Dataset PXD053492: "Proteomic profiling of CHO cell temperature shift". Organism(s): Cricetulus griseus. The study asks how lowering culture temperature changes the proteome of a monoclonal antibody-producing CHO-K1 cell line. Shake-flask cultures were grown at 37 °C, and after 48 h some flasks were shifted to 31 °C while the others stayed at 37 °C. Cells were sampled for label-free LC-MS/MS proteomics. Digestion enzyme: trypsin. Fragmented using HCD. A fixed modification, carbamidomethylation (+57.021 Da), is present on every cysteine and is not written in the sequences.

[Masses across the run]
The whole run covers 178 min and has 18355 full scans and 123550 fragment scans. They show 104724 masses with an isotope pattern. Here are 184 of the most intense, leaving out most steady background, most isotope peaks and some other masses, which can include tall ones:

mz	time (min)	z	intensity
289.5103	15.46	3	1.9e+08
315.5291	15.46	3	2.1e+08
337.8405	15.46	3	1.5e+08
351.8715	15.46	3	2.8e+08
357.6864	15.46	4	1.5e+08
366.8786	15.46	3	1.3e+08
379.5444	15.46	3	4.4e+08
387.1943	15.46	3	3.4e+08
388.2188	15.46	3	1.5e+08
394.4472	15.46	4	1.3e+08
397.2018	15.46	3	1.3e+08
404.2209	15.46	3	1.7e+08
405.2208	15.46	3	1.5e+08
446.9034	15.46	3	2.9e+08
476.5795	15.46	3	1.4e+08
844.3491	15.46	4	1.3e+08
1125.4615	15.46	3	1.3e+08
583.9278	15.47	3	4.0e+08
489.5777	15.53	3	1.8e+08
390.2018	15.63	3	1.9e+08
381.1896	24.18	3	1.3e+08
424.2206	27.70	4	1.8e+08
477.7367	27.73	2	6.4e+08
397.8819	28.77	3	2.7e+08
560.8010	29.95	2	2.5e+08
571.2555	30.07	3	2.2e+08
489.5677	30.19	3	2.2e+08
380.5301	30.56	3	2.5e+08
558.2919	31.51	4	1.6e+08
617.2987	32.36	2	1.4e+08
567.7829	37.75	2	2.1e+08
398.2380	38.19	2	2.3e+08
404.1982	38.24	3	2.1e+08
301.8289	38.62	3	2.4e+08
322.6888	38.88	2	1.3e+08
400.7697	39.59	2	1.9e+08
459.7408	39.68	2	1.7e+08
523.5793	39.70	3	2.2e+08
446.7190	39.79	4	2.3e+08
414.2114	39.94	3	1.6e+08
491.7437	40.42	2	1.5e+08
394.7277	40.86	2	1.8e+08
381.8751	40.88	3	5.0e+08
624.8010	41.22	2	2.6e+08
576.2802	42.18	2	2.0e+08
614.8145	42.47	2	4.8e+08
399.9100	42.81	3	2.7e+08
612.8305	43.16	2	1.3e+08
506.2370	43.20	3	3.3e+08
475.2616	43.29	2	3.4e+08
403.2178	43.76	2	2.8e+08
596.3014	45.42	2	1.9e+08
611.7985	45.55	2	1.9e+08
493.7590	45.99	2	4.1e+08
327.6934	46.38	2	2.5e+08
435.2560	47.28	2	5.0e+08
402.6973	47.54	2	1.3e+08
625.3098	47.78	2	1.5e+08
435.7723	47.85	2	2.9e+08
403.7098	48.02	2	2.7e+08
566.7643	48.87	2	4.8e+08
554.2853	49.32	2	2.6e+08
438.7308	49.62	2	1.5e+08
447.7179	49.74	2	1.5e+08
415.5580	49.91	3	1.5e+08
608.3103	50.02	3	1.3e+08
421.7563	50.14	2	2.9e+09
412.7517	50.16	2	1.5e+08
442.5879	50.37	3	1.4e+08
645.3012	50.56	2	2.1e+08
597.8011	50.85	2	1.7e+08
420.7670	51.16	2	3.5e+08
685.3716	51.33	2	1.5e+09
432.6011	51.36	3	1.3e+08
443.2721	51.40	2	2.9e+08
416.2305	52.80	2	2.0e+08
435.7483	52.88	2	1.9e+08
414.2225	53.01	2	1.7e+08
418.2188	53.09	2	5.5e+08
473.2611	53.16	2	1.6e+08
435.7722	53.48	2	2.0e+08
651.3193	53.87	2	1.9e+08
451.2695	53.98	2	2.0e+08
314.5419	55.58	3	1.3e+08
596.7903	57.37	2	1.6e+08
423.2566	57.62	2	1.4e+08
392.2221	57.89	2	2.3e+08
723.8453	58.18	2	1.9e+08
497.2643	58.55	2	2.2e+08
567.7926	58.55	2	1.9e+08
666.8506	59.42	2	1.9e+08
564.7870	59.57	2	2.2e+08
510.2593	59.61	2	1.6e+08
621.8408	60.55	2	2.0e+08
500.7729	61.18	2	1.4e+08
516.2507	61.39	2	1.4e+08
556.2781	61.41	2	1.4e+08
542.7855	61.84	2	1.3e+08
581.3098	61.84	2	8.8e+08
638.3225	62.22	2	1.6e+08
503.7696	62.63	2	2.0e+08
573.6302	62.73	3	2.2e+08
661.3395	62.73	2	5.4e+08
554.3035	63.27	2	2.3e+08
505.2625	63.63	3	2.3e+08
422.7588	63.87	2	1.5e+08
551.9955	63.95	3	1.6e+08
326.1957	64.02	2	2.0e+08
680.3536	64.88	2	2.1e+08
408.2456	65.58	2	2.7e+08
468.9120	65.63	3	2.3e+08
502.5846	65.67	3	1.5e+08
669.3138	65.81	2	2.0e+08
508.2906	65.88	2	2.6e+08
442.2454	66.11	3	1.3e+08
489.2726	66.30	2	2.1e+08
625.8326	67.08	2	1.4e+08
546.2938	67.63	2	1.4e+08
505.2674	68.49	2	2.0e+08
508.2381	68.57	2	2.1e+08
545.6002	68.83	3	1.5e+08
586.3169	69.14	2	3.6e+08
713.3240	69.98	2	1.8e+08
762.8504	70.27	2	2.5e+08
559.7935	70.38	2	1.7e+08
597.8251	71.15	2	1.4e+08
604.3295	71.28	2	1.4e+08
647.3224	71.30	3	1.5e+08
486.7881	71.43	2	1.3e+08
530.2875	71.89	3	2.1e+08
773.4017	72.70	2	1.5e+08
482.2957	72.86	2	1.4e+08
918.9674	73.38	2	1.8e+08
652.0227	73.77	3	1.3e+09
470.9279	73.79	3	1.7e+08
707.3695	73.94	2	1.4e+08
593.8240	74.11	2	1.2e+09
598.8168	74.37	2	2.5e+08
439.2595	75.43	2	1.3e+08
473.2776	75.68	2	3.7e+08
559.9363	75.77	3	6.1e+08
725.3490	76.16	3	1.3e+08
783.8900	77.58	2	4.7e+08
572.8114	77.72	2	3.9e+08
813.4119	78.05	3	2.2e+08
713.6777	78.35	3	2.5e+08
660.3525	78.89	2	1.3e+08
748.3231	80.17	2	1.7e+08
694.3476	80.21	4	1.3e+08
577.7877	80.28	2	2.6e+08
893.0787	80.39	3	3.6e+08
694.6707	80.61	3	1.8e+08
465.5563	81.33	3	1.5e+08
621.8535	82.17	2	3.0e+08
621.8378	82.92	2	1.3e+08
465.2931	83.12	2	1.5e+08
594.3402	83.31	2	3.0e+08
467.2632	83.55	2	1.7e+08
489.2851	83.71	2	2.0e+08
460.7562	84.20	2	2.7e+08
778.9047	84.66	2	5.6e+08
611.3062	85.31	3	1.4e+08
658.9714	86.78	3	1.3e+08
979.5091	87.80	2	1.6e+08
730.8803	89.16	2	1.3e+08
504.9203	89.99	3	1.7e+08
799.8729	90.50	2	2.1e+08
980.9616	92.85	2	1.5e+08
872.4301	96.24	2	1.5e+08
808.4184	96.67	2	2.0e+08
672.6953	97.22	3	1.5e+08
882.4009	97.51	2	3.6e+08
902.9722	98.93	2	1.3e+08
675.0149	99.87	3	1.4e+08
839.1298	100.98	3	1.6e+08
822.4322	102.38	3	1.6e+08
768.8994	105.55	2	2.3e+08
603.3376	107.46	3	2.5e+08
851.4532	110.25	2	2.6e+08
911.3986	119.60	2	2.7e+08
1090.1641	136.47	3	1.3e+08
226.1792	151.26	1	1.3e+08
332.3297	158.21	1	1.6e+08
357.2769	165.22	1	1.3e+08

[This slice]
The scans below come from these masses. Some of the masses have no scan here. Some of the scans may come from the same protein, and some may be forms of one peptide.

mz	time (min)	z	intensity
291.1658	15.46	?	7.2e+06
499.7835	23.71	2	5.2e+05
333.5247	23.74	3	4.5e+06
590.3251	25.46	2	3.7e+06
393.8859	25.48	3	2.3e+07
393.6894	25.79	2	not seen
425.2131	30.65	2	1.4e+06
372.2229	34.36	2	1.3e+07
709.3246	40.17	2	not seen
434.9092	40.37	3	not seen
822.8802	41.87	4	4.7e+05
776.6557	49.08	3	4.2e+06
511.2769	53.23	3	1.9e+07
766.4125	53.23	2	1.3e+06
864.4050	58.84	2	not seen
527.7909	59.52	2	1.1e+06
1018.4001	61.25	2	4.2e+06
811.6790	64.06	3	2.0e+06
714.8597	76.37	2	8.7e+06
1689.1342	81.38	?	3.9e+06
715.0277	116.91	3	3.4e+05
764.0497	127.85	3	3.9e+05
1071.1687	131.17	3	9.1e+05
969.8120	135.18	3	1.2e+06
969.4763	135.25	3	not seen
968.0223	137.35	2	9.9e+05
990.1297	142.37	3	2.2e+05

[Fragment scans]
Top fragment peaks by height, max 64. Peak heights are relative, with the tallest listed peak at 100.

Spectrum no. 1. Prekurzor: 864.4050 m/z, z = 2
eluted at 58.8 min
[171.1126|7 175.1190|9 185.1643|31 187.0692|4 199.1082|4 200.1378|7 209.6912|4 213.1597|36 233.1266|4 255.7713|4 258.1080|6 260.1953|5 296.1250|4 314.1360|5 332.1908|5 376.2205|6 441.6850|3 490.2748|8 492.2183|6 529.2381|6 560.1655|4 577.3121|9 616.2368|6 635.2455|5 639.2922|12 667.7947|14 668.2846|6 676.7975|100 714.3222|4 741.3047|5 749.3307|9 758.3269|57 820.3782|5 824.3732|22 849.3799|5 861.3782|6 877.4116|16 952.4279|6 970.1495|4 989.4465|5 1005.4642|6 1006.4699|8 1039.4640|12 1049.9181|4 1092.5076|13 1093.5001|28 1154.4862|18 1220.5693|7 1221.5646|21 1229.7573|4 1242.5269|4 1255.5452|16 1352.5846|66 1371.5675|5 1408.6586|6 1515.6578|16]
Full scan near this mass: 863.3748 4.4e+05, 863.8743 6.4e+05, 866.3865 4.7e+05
Identified fragments:
332.1908  y3+ +GQK
492.2183  y4+ +C
639.2922  y5+ +F
824.3732  y7+ +GQ
952.4279  y8+ +Q
1039.4640  y9+ +S
1154.4862  y10+ +D
1255.5452  y11+ +T
1352.5846  y12+ +P
676.7975  y12++
1515.6578  y13+ +Y
758.3269  y13++
213.1597  b2+ +VI
376.2205  b3+ +Y
667.7947  y12-H2O++
668.2846  y12-NH3++
749.3307  y13-H2O++
185.1643  a2+
171.1126  PT-CO internal
199.1082  PT internal
296.1250  PTD-H2O internal
314.1360  PTD internal
Interpretation: VIYPTDSQGQFCGQK
Probability correct: 0.99
Source protein: Choline transporter-like protein (Slc44a2, A0A9J7GVS2)

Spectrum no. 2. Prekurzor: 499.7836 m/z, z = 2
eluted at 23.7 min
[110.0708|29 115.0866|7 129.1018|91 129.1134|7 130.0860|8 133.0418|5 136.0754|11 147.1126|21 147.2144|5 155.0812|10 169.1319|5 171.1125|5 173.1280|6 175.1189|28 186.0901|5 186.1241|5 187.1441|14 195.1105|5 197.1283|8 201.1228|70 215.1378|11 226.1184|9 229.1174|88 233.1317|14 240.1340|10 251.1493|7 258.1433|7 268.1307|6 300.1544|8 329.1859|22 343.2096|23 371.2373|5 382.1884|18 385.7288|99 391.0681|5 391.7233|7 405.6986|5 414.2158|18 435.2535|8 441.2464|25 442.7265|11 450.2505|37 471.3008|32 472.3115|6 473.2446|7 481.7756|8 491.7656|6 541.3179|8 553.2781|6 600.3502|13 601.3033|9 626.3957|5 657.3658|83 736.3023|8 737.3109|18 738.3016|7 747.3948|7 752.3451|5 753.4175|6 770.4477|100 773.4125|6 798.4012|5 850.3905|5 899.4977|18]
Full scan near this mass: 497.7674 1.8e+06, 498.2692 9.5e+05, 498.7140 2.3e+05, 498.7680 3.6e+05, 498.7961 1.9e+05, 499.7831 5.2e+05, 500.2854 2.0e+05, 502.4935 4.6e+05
Identified fragments:
175.1189  y1+ +R
343.2096  y3+ +PA
471.3008  y4+ +K
600.3502  y5+ +E
657.3658  y6+ +G
329.1859  y6++
770.4477  y7+ +L
385.7288  y7++
899.4977  y8+ +E
450.2505  y8++
229.1174  b2+ +VE
753.4175  b7+
441.2464  y8-H2O++
201.1228  a2+
171.1125  LG internal
240.1340  EK-H2O internal
258.1433  EK internal
300.1544  ELG internal
129.1134  immonium R
Interpretation: VELGEKPAR
Probability correct: 0.99
Source protein: Extended synaptotagmin-1 (Esyt1, A0A8C2MCB3)

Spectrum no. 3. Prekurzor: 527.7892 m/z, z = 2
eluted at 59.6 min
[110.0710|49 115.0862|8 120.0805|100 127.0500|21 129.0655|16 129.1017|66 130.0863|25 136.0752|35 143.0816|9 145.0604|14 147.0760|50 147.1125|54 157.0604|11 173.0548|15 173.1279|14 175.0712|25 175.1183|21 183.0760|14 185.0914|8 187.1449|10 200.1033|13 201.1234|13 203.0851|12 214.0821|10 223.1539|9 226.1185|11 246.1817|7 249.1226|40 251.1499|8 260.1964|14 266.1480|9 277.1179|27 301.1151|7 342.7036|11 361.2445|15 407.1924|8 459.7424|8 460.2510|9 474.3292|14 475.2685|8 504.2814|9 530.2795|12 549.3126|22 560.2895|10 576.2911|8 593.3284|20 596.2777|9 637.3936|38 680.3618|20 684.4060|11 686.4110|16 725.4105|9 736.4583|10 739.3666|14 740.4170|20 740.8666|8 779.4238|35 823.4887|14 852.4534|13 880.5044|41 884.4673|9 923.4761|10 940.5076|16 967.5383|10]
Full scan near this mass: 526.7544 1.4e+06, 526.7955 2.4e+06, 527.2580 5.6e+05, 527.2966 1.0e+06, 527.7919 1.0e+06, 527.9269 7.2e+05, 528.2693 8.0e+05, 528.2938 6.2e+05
Identified fragments:
147.1125  y1+ +K
260.1964  y2+ +L
361.2445  y3+ +T
474.3292  y4+ +I
637.3936  y5+ +Y
736.4583  y6+ +V
823.4887  y7+ +S
880.5044  y8+ +G
967.5383  y9+ +S
175.0712  b2+ +SS
129.1017  y1-H2O+
130.0863  y1-NH3+
475.2685  y9-H2O++
157.0604  b2-H2O+
214.0821  b3-H2O+
301.1151  b4-H2O+
147.0760  a2+
407.1924  GSVY internal
136.0752  immonium Y
Interpretation: SSGSVYITLK
Probability correct: 0.99
Source protein: Signal recognition particle 14 kDa protein (I79_010204, G3HHU4)

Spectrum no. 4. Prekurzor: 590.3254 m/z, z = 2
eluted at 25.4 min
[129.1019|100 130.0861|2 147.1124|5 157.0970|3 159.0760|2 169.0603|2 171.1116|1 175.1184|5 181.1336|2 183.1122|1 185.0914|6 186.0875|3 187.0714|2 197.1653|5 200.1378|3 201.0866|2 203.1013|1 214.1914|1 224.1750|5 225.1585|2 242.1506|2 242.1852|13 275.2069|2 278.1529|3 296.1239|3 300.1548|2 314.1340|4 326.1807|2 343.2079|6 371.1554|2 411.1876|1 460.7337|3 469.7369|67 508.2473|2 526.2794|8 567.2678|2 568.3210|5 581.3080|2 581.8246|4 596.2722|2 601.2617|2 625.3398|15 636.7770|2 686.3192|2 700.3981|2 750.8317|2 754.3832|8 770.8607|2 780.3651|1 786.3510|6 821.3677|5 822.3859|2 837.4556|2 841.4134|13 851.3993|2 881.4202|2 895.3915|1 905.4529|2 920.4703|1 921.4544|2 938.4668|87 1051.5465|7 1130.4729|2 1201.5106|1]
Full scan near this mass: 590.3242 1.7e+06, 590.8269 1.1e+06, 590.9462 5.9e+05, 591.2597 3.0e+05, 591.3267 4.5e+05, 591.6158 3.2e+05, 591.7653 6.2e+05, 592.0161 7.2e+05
Identified fragments:
175.1184  y1+ +R
343.2079  y3+ +PA
568.3210  y5+ +PQ
625.3398  y6+ +G
754.3832  y7+ +E
841.4134  y8+ +S
938.4668  y9+ +P
469.7369  y9++
1051.5465  y10+ +L
526.2794  y10++
242.1852  b2+ +KL
326.1807  y3-NH3+
460.7337  y9-H2O++
224.1750  b2-H2O+
225.1585  b2-NH3+
214.1914  a2+
157.0970  PS-CO internal
159.0760  EG-CO internal
169.0603  EG-H2O internal
185.0914  PS internal
187.0714  EG internal
296.1239  PSE-H2O internal
314.1340  PSE internal
371.1554  PSEG internal
Interpretation: KLPSEGPQPAR
Probability correct: 0.99
Source protein: Flavin reductase (NADPH) (Blvrb, A0A8C2MZH1)

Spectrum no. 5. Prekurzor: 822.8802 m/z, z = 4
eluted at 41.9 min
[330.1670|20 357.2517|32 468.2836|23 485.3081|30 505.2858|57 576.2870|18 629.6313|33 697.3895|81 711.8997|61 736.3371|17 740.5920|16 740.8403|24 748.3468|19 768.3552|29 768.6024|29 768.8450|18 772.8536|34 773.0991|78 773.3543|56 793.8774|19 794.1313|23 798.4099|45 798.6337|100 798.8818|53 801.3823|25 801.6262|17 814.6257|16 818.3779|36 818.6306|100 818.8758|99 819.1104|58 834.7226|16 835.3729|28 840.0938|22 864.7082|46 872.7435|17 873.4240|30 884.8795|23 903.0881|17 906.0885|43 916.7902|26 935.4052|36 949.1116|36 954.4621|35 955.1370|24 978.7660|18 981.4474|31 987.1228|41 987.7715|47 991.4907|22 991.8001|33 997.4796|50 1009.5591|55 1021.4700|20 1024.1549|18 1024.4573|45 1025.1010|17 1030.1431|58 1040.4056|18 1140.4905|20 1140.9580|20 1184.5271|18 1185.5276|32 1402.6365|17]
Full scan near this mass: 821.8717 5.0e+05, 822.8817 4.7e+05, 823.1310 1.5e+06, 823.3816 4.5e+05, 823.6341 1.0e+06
Identified fragments:
357.2517  y3+ +PLK
485.3081  y4+ +Q
697.3895  y6+ +PD
1009.5591  y9+ +PSK
505.2858  y9++
711.8997  y13++
576.2870  y15+++ +HS[Phospho]
629.6313  y16+++ +C
834.7226  y21+++
906.0885  y23+++ +TL
949.1116  y24+++ +E
987.1228  y25+++ +N
740.5920  y25++++
1030.1431  y26+++ +E
772.8536  y26++++
330.1670  b3+ +SLE
1402.6365  b12+
1140.4905  b19++
864.7082  b22+++ +PSK
935.4052  b24+++ +PD
468.2836  y4-NH3+
1185.5276  y20-H2O++
884.8795  b15-H3PO4++
818.3779  parent-H2O++++
818.6306  parent-NH3++++
740.8403  y25++++ 13C
773.0991  y26++++ 13C
773.3543  y26++++ 13C2
818.8758  parent-NH3++++ 13C
Interpretation: SLENETLNKEEDCHS[Phospho]PTSKPSKPDQPLK
Probability correct: 0.70
Source protein: Eukaryotic translation initiation factor 4B (Eif4b, G3IH96), if the peptide is right

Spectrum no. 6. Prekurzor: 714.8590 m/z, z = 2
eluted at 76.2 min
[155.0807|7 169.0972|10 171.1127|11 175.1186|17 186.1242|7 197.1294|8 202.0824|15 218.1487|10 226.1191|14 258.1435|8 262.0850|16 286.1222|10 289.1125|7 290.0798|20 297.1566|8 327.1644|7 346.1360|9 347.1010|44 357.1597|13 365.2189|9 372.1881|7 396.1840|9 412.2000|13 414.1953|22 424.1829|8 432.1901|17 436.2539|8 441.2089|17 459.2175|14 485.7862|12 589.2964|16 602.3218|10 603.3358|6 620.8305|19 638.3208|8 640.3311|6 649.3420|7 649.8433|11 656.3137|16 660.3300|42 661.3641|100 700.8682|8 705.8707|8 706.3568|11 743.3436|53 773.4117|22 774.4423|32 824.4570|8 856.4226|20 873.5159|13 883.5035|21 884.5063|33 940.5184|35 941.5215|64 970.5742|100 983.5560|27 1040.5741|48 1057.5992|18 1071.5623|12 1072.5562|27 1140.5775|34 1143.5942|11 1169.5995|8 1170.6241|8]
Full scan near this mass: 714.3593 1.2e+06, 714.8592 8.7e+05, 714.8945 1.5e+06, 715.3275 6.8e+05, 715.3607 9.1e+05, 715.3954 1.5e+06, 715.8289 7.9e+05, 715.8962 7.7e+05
Identified fragments:
175.1186  y1+ +R
589.2964  y5+
660.3300  y6+ +A
773.4117  y7+ +L
983.5560  y9+ +PL
1040.5741  y10+ +G
1169.5995  y11+ +E
656.3137  b7+
706.3568  parent-NH3++
Interpretation: AGMEGPLLAGEVER
Probability correct: 0.99
Source protein: Protein SON isoform X2 (Son, A0A9J7JPR0)
Likely co-fragmented peptide: LGSNSPVLPQAFAK (2+), giving b2+ 171.1127, y2+ 218.1487, b3+ 258.1435, y3+ 365.2189, b4+ 372.1881, y4+ 436.2539, b5+ 459.2175, y6+ 661.3641, y8+ 873.5159, y9+ 970.5742, y10+ 1057.5992

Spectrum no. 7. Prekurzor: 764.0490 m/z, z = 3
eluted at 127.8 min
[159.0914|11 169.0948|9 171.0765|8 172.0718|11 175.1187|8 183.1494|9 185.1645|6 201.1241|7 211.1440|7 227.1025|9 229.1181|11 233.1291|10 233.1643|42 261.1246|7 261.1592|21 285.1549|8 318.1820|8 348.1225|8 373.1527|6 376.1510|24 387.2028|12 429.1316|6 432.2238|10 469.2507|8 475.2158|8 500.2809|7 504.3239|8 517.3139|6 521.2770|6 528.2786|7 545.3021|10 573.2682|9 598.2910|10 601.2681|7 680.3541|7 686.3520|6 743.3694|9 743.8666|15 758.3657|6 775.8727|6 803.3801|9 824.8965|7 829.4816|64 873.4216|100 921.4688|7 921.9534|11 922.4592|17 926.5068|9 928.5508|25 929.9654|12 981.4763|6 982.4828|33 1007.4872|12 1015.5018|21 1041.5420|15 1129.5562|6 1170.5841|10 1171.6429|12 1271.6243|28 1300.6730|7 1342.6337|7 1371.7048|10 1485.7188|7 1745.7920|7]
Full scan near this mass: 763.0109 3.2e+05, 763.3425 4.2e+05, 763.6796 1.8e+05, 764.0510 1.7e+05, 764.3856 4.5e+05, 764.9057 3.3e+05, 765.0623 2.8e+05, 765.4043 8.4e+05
Identified fragments:
175.1187  y1+ +R
469.2507  y3+ +FF
598.2910  y4+ +E
926.5068  y7+ +SIK
1041.5420  y8+ +D
521.2770  y8++
1170.5841  y9+ +E
1271.6243  y10+ +T
1485.7188  y12+ +DV
743.3694  y12++
824.8965  y13++ +Y
873.4216  y14++ +P
929.9654  y15++ +L
1015.5018  y17++ +GN
261.1592  b2+ +FL
318.1820  b3+ +G
432.2238  b4+ +N
545.3021  b5+ +L
528.2786  b5-NH3+
233.1643  a2+
517.3139  a5+
758.3657  parent-NH3+++
172.0718  GN internal
183.1494  LP-CO internal
201.1241  VT internal
211.1440  LP internal
233.1291  PY-CO internal
261.1246  PY internal
285.1549  LGN internal
376.1510  PYD internal
475.2158  PYDV internal
743.8666  y12++ 13C
Interpretation: FLGNLPYDVTEDSIKEFFR
Probability correct: 0.99
Source protein: Eukaryotic translation initiation factor 4B (Eif4b, G3IH96)

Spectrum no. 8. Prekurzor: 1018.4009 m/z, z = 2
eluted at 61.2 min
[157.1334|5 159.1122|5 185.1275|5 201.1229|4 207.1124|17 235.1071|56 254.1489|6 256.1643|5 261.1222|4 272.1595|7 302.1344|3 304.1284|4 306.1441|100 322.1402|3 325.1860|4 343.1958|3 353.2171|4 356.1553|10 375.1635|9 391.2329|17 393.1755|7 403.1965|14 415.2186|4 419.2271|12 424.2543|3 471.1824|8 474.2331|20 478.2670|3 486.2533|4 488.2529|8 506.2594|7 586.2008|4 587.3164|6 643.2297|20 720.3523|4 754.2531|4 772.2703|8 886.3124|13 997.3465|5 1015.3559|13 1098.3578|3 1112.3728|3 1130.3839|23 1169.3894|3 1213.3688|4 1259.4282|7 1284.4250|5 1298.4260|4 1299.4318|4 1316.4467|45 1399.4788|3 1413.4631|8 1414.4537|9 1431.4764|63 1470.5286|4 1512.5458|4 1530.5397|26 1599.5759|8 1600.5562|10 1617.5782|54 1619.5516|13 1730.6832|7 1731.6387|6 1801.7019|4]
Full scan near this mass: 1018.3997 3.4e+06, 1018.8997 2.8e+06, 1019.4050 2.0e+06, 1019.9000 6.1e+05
Identified fragments:
356.1553  y3+ +HAE
471.1824  y4+ +D
643.2297  y6+ +GD
772.2703  y7+ +E
886.3124  y8+ +N
1015.3559  y9+ +E
1130.3839  y10+ +D
1259.4282  y11+ +E
1316.4467  y12+ +G
1431.4764  y13+ +D
1530.5397  y14+ +V
1617.5782  y15+ +S
1801.7019  y17+ +AL
235.1071  b2+ +YA
306.1441  b3+ +A
419.2271  b4+ +L
506.2594  b5+ +S
720.3523  b7+ +VD
997.3465  y9-H2O+
1112.3728  y10-H2O+
1298.4260  y12-H2O+
1299.4318  y12-NH3+
1413.4631  y13-H2O+
1414.4537  y13-NH3+
1599.5759  y15-H2O+
1600.5562  y15-NH3+
488.2529  b5-H2O+
587.3164  b6-H2O+
207.1124  a2+
391.2329  a4+
478.2670  a5+
157.1334  AL-CO internal
185.1275  AL internal
201.1229  LS internal
254.1489  ALS-H2O internal
256.1643  AAL internal
272.1595  ALS internal
302.1344  SVD internal
343.1958  AALS internal
415.2186  LSVD internal
Interpretation: YAALSVDGEDENEGDDHAE
Probability correct: 0.99
Source protein: Eukaryotic translation initiation factor 4B (Eif4b, G3IH96)

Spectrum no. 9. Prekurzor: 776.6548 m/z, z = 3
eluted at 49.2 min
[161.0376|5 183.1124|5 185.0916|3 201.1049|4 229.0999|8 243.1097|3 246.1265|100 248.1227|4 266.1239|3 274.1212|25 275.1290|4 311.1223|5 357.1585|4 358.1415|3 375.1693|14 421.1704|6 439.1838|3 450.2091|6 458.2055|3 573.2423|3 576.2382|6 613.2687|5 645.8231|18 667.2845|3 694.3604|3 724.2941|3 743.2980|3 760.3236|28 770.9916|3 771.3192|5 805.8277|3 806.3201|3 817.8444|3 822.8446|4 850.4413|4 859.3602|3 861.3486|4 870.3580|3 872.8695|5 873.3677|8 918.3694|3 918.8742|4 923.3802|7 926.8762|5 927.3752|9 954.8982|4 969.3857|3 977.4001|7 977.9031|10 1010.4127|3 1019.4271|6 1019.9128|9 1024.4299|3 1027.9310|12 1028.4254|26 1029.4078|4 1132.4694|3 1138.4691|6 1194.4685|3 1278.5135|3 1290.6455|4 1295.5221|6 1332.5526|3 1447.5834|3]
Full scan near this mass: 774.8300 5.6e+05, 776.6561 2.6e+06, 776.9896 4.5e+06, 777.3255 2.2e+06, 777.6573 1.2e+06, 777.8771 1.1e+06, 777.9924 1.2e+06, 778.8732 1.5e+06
Identified fragments:
311.1223  y2+ +YE
439.1838  y3+ +Q
576.2382  y4+ +H
760.3236  y6+ +PS
923.3802  y7+ +Y
1024.4299  y8+ +T
1138.4691  y9+ +N
1332.5526  y11+ +GH
1447.5834  y12+ +D
724.2941  y12++
805.8277  y13++ +Y
926.8762  y15++ +NQ
977.4001  y16++ +T
1027.9310  y17++ +T
274.1212  b2+ +CL
375.1693  b3+ +T
421.1704  y3-H2O+
743.2980  y6-NH3+
861.3486  y14-NH3++
918.3694  y15-NH3++
357.1585  b3-H2O+
458.2055  b4-H2O+
246.1265  a2+
185.0916  PS internal
243.1097  NQ internal
266.1239  HQ internal
450.2091  PSHQ internal
613.2687  PSHQY internal
918.8742  y15-NH3++ 13C
927.3752  y15++ 13C
977.9031  y16++ 13C
1028.4254  y17++ 13C
Interpretation: CLTTNQYDGHNTYPSHQYE
Probability correct: 0.99
Source protein: Flavin reductase (NADPH) (Blvrb, A0A8C2MZH1)

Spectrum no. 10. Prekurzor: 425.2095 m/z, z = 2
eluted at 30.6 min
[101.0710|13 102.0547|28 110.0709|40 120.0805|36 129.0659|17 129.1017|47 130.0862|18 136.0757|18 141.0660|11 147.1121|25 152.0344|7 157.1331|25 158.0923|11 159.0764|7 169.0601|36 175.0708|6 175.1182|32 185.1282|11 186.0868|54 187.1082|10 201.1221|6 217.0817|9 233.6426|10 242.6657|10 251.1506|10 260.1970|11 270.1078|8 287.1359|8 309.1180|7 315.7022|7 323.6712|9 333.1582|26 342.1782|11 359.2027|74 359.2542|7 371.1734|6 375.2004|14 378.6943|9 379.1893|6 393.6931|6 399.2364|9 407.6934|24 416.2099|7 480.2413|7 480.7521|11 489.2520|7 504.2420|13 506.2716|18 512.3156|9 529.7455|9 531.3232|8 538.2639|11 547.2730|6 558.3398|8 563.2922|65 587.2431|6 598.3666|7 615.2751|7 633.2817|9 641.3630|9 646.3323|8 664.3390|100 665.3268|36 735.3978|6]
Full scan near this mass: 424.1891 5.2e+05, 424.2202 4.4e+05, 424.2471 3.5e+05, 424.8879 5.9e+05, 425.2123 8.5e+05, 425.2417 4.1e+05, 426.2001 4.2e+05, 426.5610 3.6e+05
Identified fragments:
175.1182  y1+ +R
359.2027  y3+ +PS
506.2716  y4+ +F
563.2922  y5+ +G
664.3390  y6+ +T
186.0868  b2+ +GQ
287.1359  b3+ +T
342.1782  y3-NH3+
646.3323  y6-H2O+
323.6712  y6-H2O++
169.0601  b2-NH3+
270.1078  b3-NH3+
158.0923  a2+
416.2099  parent-H2O++
141.0660  TG-H2O internal
159.0764  TG internal
101.0710  immonium Q
120.0805  immonium F
Interpretation: GQTGFPSR
Probability correct: 0.90
Source protein: Eukaryotic translation initiation factor 4B (Eif4b, G3IH96)

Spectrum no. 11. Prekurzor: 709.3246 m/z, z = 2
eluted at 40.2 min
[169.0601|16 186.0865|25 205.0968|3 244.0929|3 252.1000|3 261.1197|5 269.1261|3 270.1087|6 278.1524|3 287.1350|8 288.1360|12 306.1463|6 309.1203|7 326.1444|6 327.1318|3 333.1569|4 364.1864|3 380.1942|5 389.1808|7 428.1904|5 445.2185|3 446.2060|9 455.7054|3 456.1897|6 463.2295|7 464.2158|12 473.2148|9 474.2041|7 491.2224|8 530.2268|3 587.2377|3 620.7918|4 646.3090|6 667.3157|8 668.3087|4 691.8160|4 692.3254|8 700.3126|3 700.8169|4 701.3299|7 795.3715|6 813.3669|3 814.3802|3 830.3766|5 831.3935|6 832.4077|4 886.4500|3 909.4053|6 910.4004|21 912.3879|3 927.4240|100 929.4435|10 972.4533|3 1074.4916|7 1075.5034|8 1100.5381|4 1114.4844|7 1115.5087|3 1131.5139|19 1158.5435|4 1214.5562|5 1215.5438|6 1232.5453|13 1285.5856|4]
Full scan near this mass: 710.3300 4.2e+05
Against scan 10, this peptide measures about 568.23 Da heavier. Recurring here: that scan's b2+ and b3+. Moved by the same mass: scan 10's y3+ to 927.4240 (y10+ here), y4+ to 1074.4916 (y11+ here), y5+ to 1131.5139 (y12+ here), y6+ to 1232.5453 (y13+ here).
Identified fragments:
261.1197  y3+ +GAN
530.2268  y6+ +PGD
587.2377  y7+ +G
830.3766  y9+ +SR
927.4240  y10+ +P
464.2158  y10++
1074.4916  y11+ +F
1131.5139  y12+ +G
1232.5453  y13+ +T
186.0865  b2+ +GQ
287.1350  b3+ +T
491.2224  b5+ +GF
1214.5562  b13+
1285.5856  b14+ +A
244.0929  y3-NH3+
909.4053  y10-H2O+
910.4004  y10-NH3+
455.7054  y10-NH3++
1114.4844  y12-NH3+
1215.5438  y13-NH3+
169.0601  b2-NH3+
269.1261  b3-H2O+
270.1087  b3-NH3+
326.1444  b4-H2O+
327.1318  b4-NH3+
473.2148  b5-H2O+
474.2041  b5-NH3+
814.3802  b8-NH3+
463.2295  a5+
700.3126  parent-H2O++
700.8169  parent-NH3++
205.0968  GF internal
306.1463  TGF internal
389.1808  GFPS internal
1075.5034  y11+ 13C
Interpretation: GQTGFPSRGPGDGAN
Probability correct: 0.99
Source protein: Eukaryotic translation initiation factor 4B (Eif4b, G3IH96)

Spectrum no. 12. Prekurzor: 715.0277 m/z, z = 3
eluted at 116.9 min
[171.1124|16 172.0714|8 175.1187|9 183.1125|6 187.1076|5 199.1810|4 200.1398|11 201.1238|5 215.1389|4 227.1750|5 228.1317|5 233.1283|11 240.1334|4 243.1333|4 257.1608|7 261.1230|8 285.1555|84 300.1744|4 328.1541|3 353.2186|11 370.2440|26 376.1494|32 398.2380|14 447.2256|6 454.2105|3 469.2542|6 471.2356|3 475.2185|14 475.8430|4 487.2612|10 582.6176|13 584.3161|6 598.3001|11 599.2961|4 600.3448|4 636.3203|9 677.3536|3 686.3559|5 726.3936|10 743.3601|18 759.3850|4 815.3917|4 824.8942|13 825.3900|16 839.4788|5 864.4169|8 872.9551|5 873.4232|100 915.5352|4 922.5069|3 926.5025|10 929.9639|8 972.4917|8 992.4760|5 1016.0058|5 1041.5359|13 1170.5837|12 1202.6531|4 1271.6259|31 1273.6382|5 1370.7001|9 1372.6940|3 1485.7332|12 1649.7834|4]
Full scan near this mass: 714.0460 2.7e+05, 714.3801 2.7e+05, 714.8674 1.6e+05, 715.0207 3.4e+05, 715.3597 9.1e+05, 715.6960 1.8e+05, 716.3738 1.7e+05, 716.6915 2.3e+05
Against scan 7, this peptide measures about 147.06 Da lighter. The peaks in common include that scan's y8+, y9+, y10+, y12+, y12++, y13++, y14++ and y15++. Shifted by that mass: that scan's b3+ to 171.1124 (b2+ here), b4+ to 285.1555 (b3+ here), b5+ to 398.2380 (b4+ here).
Identified fragments:
175.1187  y1+ +R
469.2542  y3+ +FF
598.3001  y4+ +E
726.3936  y5+ +K
839.4788  y6+ +I
926.5025  y7+ +S
1041.5359  y8+ +D
1170.5837  y9+ +E
1271.6259  y10+ +T
636.3203  y10++
1370.7001  y11+ +V
1485.7332  y12+ +D
743.3601  y12++
824.8942  y13++ +Y
873.4232  y14++ +P
929.9639  y15++ +L
171.1124  b2+ +LG
285.1555  b3+ +N
398.2380  b4+ +L
864.4169  y14-H2O++
257.1608  a3+
370.2440  a4+
172.0714  GN internal
183.1125  VT-H2O internal
201.1238  VT internal
233.1283  PY-CO internal
261.1230  PY internal
376.1494  PYD internal
475.2185  PYDV internal
825.3900  y13++ 13C
Interpretation: LGNLPYDVTEDSIKEFFR
Probability correct: 0.99
Source protein: Eukaryotic translation initiation factor 4B (Eif4b, G3IH96)

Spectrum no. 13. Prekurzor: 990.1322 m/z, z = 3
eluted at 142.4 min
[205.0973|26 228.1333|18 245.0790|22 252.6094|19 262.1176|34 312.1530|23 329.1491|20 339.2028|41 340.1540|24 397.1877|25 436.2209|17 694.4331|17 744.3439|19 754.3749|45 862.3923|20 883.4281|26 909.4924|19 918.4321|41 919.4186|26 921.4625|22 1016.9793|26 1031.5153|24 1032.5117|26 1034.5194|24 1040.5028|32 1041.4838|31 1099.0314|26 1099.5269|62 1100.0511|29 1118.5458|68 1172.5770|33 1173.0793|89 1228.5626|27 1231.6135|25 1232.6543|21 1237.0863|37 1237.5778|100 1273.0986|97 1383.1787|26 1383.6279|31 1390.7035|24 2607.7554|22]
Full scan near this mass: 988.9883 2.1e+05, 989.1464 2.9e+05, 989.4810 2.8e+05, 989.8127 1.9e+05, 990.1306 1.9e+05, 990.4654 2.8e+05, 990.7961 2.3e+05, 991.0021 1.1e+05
Identified fragments:
918.4321  y8+
1031.5153  y9+ +L
1118.5458  y10+ +S
1231.6135  y11+ +L
1034.5194  y19++
1099.0314  y20++ +E
1172.5770  y21++ +F
1237.0863  y22++ +E
205.0973  b2+ +GF
262.1176  b3+ +G
1228.5626  y22-NH3++
1032.5117  y9+ 13C
1099.5269  y20++ 13C
1173.0793  y21++ 13C
1237.5778  y22++ 13C
Interpretation: GFGYAEFEDLDSLLSALSLNEESLGNR with a sodium ion in place of a proton (+21.982 Da); the site is not settled
Probability correct: 0.40
Source protein: Eukaryotic translation initiation factor 4B (Eif4b, G3IH96), if the peptide is right

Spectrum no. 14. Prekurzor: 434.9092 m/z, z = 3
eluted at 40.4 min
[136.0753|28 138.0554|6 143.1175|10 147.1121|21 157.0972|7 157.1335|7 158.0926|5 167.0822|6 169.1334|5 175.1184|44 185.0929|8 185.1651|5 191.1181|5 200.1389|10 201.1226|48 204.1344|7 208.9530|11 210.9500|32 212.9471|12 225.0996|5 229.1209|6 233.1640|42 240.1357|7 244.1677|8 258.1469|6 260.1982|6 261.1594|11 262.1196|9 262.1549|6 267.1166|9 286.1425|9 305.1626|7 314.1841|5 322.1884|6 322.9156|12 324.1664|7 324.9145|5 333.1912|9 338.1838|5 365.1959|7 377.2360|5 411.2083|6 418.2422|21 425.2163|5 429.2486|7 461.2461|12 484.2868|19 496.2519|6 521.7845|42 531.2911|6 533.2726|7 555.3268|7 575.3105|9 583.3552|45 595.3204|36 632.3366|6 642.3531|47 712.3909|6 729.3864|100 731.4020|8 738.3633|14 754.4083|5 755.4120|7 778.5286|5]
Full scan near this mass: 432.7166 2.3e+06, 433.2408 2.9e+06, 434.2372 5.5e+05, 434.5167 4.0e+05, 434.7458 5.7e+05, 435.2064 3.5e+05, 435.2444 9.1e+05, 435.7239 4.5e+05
Identified fragments:
175.1184  y1+ +R
418.2422  y4+ +TAA
533.2726  y5+ +D
632.3366  y6+ +V
729.3864  y7+ +P
365.1959  y7++
429.2486  y8++ +K
521.7845  y11++ +GGA
595.3204  y12++ +F
261.1594  b2+ +IF
158.0926  y1-NH3+
233.1640  a2+
262.1196  FGG internal
314.1841  GGAK internal
Interpretation: IFGGAKPVDTAAR
Probability correct: 0.99
Source protein: Eukaryotic translation initiation factor 4B (Eif4b, G3IH96)

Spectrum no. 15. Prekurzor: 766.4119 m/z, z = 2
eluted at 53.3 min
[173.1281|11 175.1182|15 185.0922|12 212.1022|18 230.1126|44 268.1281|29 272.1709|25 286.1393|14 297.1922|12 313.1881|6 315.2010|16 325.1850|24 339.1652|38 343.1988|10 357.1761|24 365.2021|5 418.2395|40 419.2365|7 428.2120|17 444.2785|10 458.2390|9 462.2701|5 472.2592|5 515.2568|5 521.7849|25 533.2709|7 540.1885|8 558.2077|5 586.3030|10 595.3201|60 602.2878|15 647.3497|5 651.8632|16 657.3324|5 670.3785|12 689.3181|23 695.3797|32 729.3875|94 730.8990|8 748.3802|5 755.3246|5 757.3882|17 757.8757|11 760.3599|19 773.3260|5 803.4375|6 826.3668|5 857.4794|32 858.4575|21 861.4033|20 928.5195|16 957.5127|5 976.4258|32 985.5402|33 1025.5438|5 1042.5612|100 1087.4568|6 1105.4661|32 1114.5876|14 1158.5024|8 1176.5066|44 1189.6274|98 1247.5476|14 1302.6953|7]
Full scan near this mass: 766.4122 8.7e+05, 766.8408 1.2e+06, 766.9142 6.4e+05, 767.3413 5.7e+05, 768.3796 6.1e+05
Against scan 14, this peptide measures about 229.10 Da heavier. The peaks in common include that scan's y1+, y4+, y5+, y7+, y11++ and y12++.
Identified fragments:
175.1182  y1+ +R
418.2395  y4+ +TAA
533.2709  y5+ +D
729.3875  y7+ +PV
857.4794  y8+ +K
928.5195  y9+ +A
985.5402  y10+ +G
1042.5612  y11+ +G
521.7849  y11++
1189.6274  y12+ +F
595.3201  y12++
1302.6953  y13+ +I
651.8632  y13++
695.3797  y14++ +S
730.8990  y15++ +A
230.1126  b3+ +AAS
343.1988  b4+ +I
803.4375  b9+
1114.5876  b12+ +PVD
515.2568  y5-H2O+
1025.5438  y11-NH3+
212.1022  b3-H2O+
325.1850  b4-H2O+
472.2592  b5-H2O+
586.3030  b7-H2O+
657.3324  b8-H2O+
315.2010  a4+
297.1922  AKP internal
Interpretation: AASIFGGAKPVDTAAR
Probability correct: 0.99
Source protein: Eukaryotic translation initiation factor 4B (Eif4b, G3IH96)

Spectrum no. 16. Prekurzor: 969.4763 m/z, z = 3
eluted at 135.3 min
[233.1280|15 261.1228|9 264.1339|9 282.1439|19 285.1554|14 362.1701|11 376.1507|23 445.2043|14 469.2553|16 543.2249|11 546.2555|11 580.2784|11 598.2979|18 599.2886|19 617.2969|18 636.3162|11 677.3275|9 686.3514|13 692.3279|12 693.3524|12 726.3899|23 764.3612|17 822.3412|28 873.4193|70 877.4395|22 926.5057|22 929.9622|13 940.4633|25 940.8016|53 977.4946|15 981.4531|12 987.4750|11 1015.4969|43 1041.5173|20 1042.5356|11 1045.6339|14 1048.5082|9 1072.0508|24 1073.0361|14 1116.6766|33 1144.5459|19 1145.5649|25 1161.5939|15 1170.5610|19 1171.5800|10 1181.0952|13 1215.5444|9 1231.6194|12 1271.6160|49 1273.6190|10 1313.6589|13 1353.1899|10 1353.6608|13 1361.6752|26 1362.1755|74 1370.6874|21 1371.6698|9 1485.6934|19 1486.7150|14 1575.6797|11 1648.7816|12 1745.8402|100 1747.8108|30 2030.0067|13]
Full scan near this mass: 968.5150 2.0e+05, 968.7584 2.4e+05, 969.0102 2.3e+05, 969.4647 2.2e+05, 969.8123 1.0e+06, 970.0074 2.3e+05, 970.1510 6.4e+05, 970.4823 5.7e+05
Against scan 7, this peptide measures about 616.28 Da heavier. Shared peaks include scan 7's y3+, y4+, y7+, y9+, y10+, y14++, y15++ and y17++. Shifted by that mass: scan 7's b2+ to 877.4395 (b8+ here), b4+ to 1048.5082 (b10+ here), b5+ to 1161.5939 (b11+ here).
Identified fragments:
469.2553  y3+ +FFR
598.2979  y4+ +E
726.3899  y5+ +K
926.5057  y7+ +SI
1041.5173  y8+ +D
1170.5610  y9+ +E
1271.6160  y10+ +T
636.3162  y10++
1370.6874  y11+ +V
1648.7816  y13+ +YD
1745.8402  y14+ +P
873.4193  y14++
929.9622  y15++ +L
2030.0067  y17+ +GN
1015.4969  y17++
1072.0508  y18++ +L
1145.5649  y19++ +F
1181.0952  y20++ +A
1231.6194  y21++ +T
1361.6752  y23++ +PY
940.4633  y24+++ +P
282.1439  b3+ +SPP
445.2043  b4+ +Y
546.2555  b5+ +T
617.2969  b6+ +A
764.3612  b7+ +F
877.4395  b8+ +L
1048.5082  b10+ +GN
1161.5939  b11+ +L
580.2784  y4-H2O+
1353.6608  y11-NH3+
677.3275  y11-NH3++
264.1339  b3-H2O+
599.2886  b6-H2O+
1144.5459  b11-NH3+
233.1280  PY-CO internal
261.1228  PY internal
285.1554  LGN internal
362.1701  PYT internal
376.1507  PYD internal
940.8016  y24+++ 13C
1362.1755  y23++ 13C
Interpretation: SPPYTAFLGNLPYDVTEDSIKEFFR
Probability correct: 0.99
Source protein: Eukaryotic translation initiation factor 4B (Eif4b, G3IH96)

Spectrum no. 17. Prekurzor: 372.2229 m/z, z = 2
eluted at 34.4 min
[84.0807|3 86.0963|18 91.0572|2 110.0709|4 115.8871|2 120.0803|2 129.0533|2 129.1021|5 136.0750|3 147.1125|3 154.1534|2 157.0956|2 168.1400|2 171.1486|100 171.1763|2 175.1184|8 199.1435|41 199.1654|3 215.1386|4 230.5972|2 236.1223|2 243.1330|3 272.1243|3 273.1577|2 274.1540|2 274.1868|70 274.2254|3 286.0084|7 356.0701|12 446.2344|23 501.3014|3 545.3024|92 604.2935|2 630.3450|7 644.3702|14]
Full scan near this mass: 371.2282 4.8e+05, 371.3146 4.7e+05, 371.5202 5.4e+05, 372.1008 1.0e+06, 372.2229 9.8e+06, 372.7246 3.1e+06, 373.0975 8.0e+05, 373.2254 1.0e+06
Identified fragments:
175.1184  y1+ +R
274.1868  y2+ +V
446.2344  y4+ +GD
545.3024  y5+ +V
273.1577  y5++
644.3702  y6+ +V
199.1435  b2+ +VV
171.1486  a2+
129.1021  VG-CO internal
157.0956  VG internal
272.1243  VGD internal
Interpretation: VVVGDVR
Probability correct: 0.99
Source protein: Flavin reductase (NADPH) (Blvrb, A0A8C2MZH1)

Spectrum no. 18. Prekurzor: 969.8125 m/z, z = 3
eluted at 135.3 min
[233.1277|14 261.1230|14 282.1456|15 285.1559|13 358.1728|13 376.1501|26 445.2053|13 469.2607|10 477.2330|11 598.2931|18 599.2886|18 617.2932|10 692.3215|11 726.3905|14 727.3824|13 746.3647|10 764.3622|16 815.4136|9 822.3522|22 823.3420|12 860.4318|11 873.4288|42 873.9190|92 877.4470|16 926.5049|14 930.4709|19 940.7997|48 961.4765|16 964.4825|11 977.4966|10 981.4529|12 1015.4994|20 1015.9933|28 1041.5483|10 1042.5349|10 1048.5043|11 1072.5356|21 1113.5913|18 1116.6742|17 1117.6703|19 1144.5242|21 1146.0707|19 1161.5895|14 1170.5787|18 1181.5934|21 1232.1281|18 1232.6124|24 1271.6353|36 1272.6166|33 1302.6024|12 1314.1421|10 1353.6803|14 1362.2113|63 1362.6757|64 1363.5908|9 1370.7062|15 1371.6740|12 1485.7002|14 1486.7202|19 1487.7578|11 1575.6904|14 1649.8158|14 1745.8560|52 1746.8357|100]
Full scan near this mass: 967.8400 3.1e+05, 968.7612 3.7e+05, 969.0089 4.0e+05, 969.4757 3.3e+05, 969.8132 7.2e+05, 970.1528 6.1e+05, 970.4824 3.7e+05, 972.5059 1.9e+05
Against scan 16, this peptide measures about 1.01 Da heavier. Recurring here: that scan's y4+, y5+, y7+, y9+, y10+, y11+, y14+ and y14++. Moved by the same mass, divided by the ion's charge: scan 16's y17++ to 1015.9933, y18++ to 1072.5356, y19++ to 1146.0707, y20++ to 1181.5934, y21++ to 1232.1281.
Identified fragments:
469.2607  y3+ +FFR
598.2931  y4+ +E
726.3905  y5+ +K
926.5049  y7+ +SI
1041.5483  y8+ +D
1170.5787  y9+ +E
1271.6353  y10+ +T
1370.7062  y11+ +V
1485.7002  y12+ +D
1745.8560  y14+ +PY
873.4288  y14++
1015.9933  y17++ +GN[Deamidated]L
1072.5356  y18++ +L
1146.0707  y19++ +F
1181.5934  y20++ +A
1232.1281  y21++ +T
940.7997  y24+++ +PPY
282.1456  b3+ +SPP
445.2053  b4+ +Y
617.2932  b6+ +TA
764.3622  b7+ +F
877.4470  b8+ +L
1353.6803  y11-NH3+
599.2886  b6-H2O+
746.3647  b7-H2O+
376.1501  PYD internal
Interpretation: SPPYTAFLGN[Deamidated]LPYDVTEDSIKEFFR
Probability correct: 0.60
Source protein: Eukaryotic translation initiation factor 4B (Eif4b, G3IH96), if the peptide is right

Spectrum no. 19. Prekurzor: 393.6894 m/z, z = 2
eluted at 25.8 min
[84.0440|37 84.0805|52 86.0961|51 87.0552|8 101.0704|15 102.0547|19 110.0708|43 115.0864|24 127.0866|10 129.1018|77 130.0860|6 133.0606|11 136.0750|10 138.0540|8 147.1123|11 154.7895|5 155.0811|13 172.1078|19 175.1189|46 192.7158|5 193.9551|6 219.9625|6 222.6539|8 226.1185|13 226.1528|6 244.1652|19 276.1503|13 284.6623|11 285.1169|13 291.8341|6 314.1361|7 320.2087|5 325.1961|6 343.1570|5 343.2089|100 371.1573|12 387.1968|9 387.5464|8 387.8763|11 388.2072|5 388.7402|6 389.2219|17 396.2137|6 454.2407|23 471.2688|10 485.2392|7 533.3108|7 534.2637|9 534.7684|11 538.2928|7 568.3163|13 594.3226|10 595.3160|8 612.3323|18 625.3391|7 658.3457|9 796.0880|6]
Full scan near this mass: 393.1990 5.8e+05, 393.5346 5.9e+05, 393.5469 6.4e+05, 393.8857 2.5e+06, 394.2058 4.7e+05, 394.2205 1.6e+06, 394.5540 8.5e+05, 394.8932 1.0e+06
Identified fragments: -
Interpretation: unassigned

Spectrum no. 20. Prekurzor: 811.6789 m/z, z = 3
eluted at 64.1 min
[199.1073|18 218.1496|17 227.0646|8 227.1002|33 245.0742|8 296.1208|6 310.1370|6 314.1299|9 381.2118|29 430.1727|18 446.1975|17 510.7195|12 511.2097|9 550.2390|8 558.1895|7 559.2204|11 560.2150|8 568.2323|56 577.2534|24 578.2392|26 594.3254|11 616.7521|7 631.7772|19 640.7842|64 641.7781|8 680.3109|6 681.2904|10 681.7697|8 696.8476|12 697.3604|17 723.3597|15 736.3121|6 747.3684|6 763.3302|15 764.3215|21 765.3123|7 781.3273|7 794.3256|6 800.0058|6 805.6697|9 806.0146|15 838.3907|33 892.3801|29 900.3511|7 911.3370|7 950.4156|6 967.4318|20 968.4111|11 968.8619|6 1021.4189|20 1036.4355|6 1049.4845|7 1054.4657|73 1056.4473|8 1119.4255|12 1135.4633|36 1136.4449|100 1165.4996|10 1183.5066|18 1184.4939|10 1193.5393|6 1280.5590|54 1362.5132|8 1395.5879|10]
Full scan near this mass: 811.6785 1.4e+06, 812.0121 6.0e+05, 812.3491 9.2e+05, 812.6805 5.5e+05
Identified fragments:
218.1496  y2+ +AK
381.2118  y3+ +Y
594.3254  y5+ +NV
723.3597  y6+ +E
838.3907  y7+ +D
967.4318  y8+ +E
1054.4657  y9+ +S
1183.5066  y10+ +E
1280.5590  y11+ +P
640.7842  y11++
1395.5879  y12+ +D
1165.4996  y10-H2O+
631.7772  y11-H2O++
310.1370  b3-NH3+
577.2534  b5-H2O+
578.2392  b5-NH3+
763.3302  b6-H2O+
764.3215  b6-NH3+
892.3801  b7-NH3+
446.1975  b7-H2O++
1021.4189  b8-NH3+
510.7195  b8-H2O++
511.2097  b8-NH3++
1135.4633  b9-H2O+
1136.4449  b9-NH3+
568.2323  b9-H2O++
681.7697  b11-NH3++
968.8619  b16-NH3++
805.6697  parent-H2O+++
199.1073  PT internal
227.0646  ED-H2O internal
227.1002  PE internal
245.0742  ED internal
Interpretation: QPTMHWQEDPESEDENVYAK
Probability correct: 0.99
Source protein: NADH dehydrogenase [ubiquinone] 1 beta subcomplex subunit 11, mitochondrial (NDUFB11, Q6DQX6)

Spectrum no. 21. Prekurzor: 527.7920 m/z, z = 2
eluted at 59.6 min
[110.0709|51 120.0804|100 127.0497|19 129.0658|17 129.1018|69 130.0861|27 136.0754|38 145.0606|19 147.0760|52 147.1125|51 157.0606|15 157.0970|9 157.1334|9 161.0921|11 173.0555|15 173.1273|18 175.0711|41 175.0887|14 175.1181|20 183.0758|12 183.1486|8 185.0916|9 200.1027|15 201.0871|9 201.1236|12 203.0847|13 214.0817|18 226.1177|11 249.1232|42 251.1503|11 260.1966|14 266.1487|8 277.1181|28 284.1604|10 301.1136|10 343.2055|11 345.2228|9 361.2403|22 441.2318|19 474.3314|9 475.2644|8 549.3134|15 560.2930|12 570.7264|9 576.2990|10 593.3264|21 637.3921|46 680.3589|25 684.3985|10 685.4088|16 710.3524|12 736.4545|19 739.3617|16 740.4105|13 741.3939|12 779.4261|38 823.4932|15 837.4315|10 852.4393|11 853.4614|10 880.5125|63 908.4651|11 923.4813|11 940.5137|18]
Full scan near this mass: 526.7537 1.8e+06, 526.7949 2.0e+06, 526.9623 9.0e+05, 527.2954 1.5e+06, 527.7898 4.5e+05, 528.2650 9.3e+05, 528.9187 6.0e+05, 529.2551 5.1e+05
The same precursor as scan 3 and at about the same time. Recurring here: that scan's y1+, y2+, y3+, y4+, y5+, y6+, y7+ and y8+.
Identified fragments:
147.1125  y1+ +K
260.1966  y2+ +L
361.2403  y3+ +T
474.3314  y4+ +I
637.3921  y5+ +Y
736.4545  y6+ +V
823.4932  y7+ +S
880.5125  y8+ +G
175.0711  b2+ +SS
908.4651  b9+
129.1018  y1-H2O+
130.0861  y1-NH3+
475.2644  y9-H2O++
157.0606  b2-H2O+
214.0817  b3-H2O+
301.1136  b4-H2O+
147.0760  a2+
136.0754  immonium Y
Interpretation: SSGSVYITLK
Probability correct: 0.99
Source protein: Signal recognition particle 14 kDa protein (I79_010204, G3HHU4)

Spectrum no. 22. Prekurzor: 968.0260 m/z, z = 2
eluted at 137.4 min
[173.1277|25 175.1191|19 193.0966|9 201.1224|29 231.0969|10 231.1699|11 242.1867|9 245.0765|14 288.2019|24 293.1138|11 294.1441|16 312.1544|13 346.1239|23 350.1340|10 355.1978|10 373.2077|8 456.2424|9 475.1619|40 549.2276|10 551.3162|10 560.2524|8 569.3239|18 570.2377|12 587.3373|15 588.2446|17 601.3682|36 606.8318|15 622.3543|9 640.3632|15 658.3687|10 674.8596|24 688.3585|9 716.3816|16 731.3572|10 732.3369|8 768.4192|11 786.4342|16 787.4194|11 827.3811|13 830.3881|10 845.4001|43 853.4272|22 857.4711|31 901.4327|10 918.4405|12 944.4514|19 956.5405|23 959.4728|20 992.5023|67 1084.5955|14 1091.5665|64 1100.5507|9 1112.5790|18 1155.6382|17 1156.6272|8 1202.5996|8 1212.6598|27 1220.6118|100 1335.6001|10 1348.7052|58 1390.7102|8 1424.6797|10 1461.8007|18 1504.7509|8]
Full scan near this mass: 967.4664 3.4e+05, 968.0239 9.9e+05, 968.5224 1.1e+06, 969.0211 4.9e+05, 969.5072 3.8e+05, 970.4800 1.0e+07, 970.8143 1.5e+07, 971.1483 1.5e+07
Identified fragments:
231.1699  y2+ +VL
1348.7052  y13+
1461.8007  y14+ +L
373.2077  b4+
587.3373  b6+ +TL
658.3687  b7+ +A
786.4342  b8+ +Q
857.4711  b9+ +A
956.5405  b10+ +V
1084.5955  b11+ +Q
1155.6382  b12+ +A
1212.6598  b13+ +G
1504.7509  b15+ +YE
355.1978  b4-H2O+
456.2424  b5-H2O+
569.3239  b6-H2O+
640.3632  b7-H2O+
768.4192  b8-H2O+
350.1340  GYE internal
Interpretation: TGLTTLAQAVQAGYEVTVL
Probability correct: 0.99
Source protein: Flavin reductase (NADPH) (Blvrb, A0A8C2MZH1)

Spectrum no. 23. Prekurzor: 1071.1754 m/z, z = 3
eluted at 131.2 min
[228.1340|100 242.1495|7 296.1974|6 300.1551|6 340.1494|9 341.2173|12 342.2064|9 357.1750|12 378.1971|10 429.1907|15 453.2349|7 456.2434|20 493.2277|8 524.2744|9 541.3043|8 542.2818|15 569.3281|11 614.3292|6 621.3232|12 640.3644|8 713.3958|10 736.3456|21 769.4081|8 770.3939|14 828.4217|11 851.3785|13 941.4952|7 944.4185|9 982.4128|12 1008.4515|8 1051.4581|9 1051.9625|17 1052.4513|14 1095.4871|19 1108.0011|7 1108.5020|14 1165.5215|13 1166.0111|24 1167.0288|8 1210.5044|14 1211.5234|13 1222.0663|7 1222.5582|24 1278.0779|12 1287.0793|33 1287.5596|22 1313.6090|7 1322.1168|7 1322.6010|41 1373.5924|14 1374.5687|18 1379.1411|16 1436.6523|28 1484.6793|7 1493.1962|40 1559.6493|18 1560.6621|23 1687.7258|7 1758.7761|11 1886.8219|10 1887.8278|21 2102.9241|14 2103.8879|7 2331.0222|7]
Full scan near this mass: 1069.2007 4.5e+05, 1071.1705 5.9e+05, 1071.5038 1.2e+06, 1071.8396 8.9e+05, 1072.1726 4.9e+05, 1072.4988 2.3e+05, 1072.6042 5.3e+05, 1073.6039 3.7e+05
Identified fragments:
378.1971  y4+
493.2277  y5+ +D
621.3232  y6+ +K
736.3456  y7+ +D
851.3785  y8+ +D
982.4128  y9+ +M
1095.4871  y10+ +L
1373.5924  y12+ +YD
1559.6493  y13+ +W
1687.7258  y14+ +Q
1758.7761  y15+ +A
1886.8219  y17+ +GA
1051.4581  y19++ +SQ
1108.0011  y20++ +L
1165.5215  y21++ +D
1222.0663  y22++ +I
228.1340  b2+ +VQ
341.2173  b3+ +L
456.2434  b4+ +D
569.3281  b5+ +L
640.3644  b6+ +A
769.4081  b7+ +E
1278.0779  y23-NH3++
242.1495  QL internal
300.1551  DLA internal
357.1750  QLD internal
1051.9625  y19++ 13C
1108.5020  y20++ 13C
1560.6621  y13+ 13C
1887.8278  y17+ 13C
Interpretation: VQLDLAEIDLSQGAAQWYDLMDDKDKGSS
Probability correct: 0.99
Source protein: Extended synaptotagmin-1 (Esyt1, A0A8C2MCB3)

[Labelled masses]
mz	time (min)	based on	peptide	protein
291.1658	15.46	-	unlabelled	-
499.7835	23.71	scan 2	VELGEKPAR	Esyt1
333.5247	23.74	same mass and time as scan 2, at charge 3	VELGEKPAR	Esyt1
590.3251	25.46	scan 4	KLPSEGPQPAR	Blvrb
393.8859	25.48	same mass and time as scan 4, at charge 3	KLPSEGPQPAR	Blvrb
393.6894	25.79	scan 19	unlabelled	-
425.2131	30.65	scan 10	GQTGFPSR	Eif4b
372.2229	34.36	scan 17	VVVGDVR	Blvrb
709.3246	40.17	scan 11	GQTGFPSRGPGDGAN	Eif4b
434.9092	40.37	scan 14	IFGGAKPVDTAAR	Eif4b
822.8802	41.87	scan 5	SLENETLNKEEDCHS[Phospho]PTSKPSKPDQPLK (uncertain)	Eif4b, if the peptide is right
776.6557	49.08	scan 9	CLTTNQYDGHNTYPSHQYE	Blvrb
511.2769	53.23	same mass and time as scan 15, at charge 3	AASIFGGAKPVDTAAR	Eif4b
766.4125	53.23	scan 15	AASIFGGAKPVDTAAR	Eif4b
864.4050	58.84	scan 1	VIYPTDSQGQFCGQK	Slc44a2
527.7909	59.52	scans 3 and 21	SSGSVYITLK	Signal recognition particle 14 kDa protein (G3HHU4)
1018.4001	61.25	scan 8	YAALSVDGEDENEGDDHAE	Eif4b
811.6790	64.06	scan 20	QPTMHWQEDPESEDENVYAK	NDUFB11
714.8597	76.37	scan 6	AGMEGPLLAGEVER	Son
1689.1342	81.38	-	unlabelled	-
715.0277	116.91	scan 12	LGNLPYDVTEDSIKEFFR	Eif4b
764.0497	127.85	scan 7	FLGNLPYDVTEDSIKEFFR	Eif4b
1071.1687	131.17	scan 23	VQLDLAEIDLSQGAAQWYDLMDDKDKGSS	Esyt1
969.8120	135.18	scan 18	SPPYTAFLGN[Deamidated]LPYDVTEDSIKEFFR (uncertain)	Eif4b, if the peptide is right
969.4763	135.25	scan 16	SPPYTAFLGNLPYDVTEDSIKEFFR	Eif4b
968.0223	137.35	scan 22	TGLTTLAQAVQAGYEVTVL	Blvrb
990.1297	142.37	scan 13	GFGYAEFEDLDSLLSALSLNEESLGNR and a sodium ion in place of a proton (+21.982 Da), position not fixed by the fragments (only a guess)	Eif4b, if the peptide is right

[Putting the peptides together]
- Scans 2 and 23: 2 peptides of Extended synaptotagmin-1 (Esyt1, A0A8C2MCB3). These scans cover residues 175-183 and 1064-1092 of its 1092 residues.
- Scans 4, 9, 17 and 22: 4 peptides of Flavin reductase (NADPH) (Blvrb, A0A8C2MZH1). These scans cover residues 15-33, 39-56 and 188-206 of its 206 residues.
- Scans 7, 8, 10, 11, 12, 14, 15 and 16: 8 peptides of Eukaryotic translation initiation factor 4B (Eif4b, G3IH96). These scans cover residues 93-117, 357-372, 543-557 and 598-616 of its 616 residues. Scans 5, 13 and 18 may belong here too.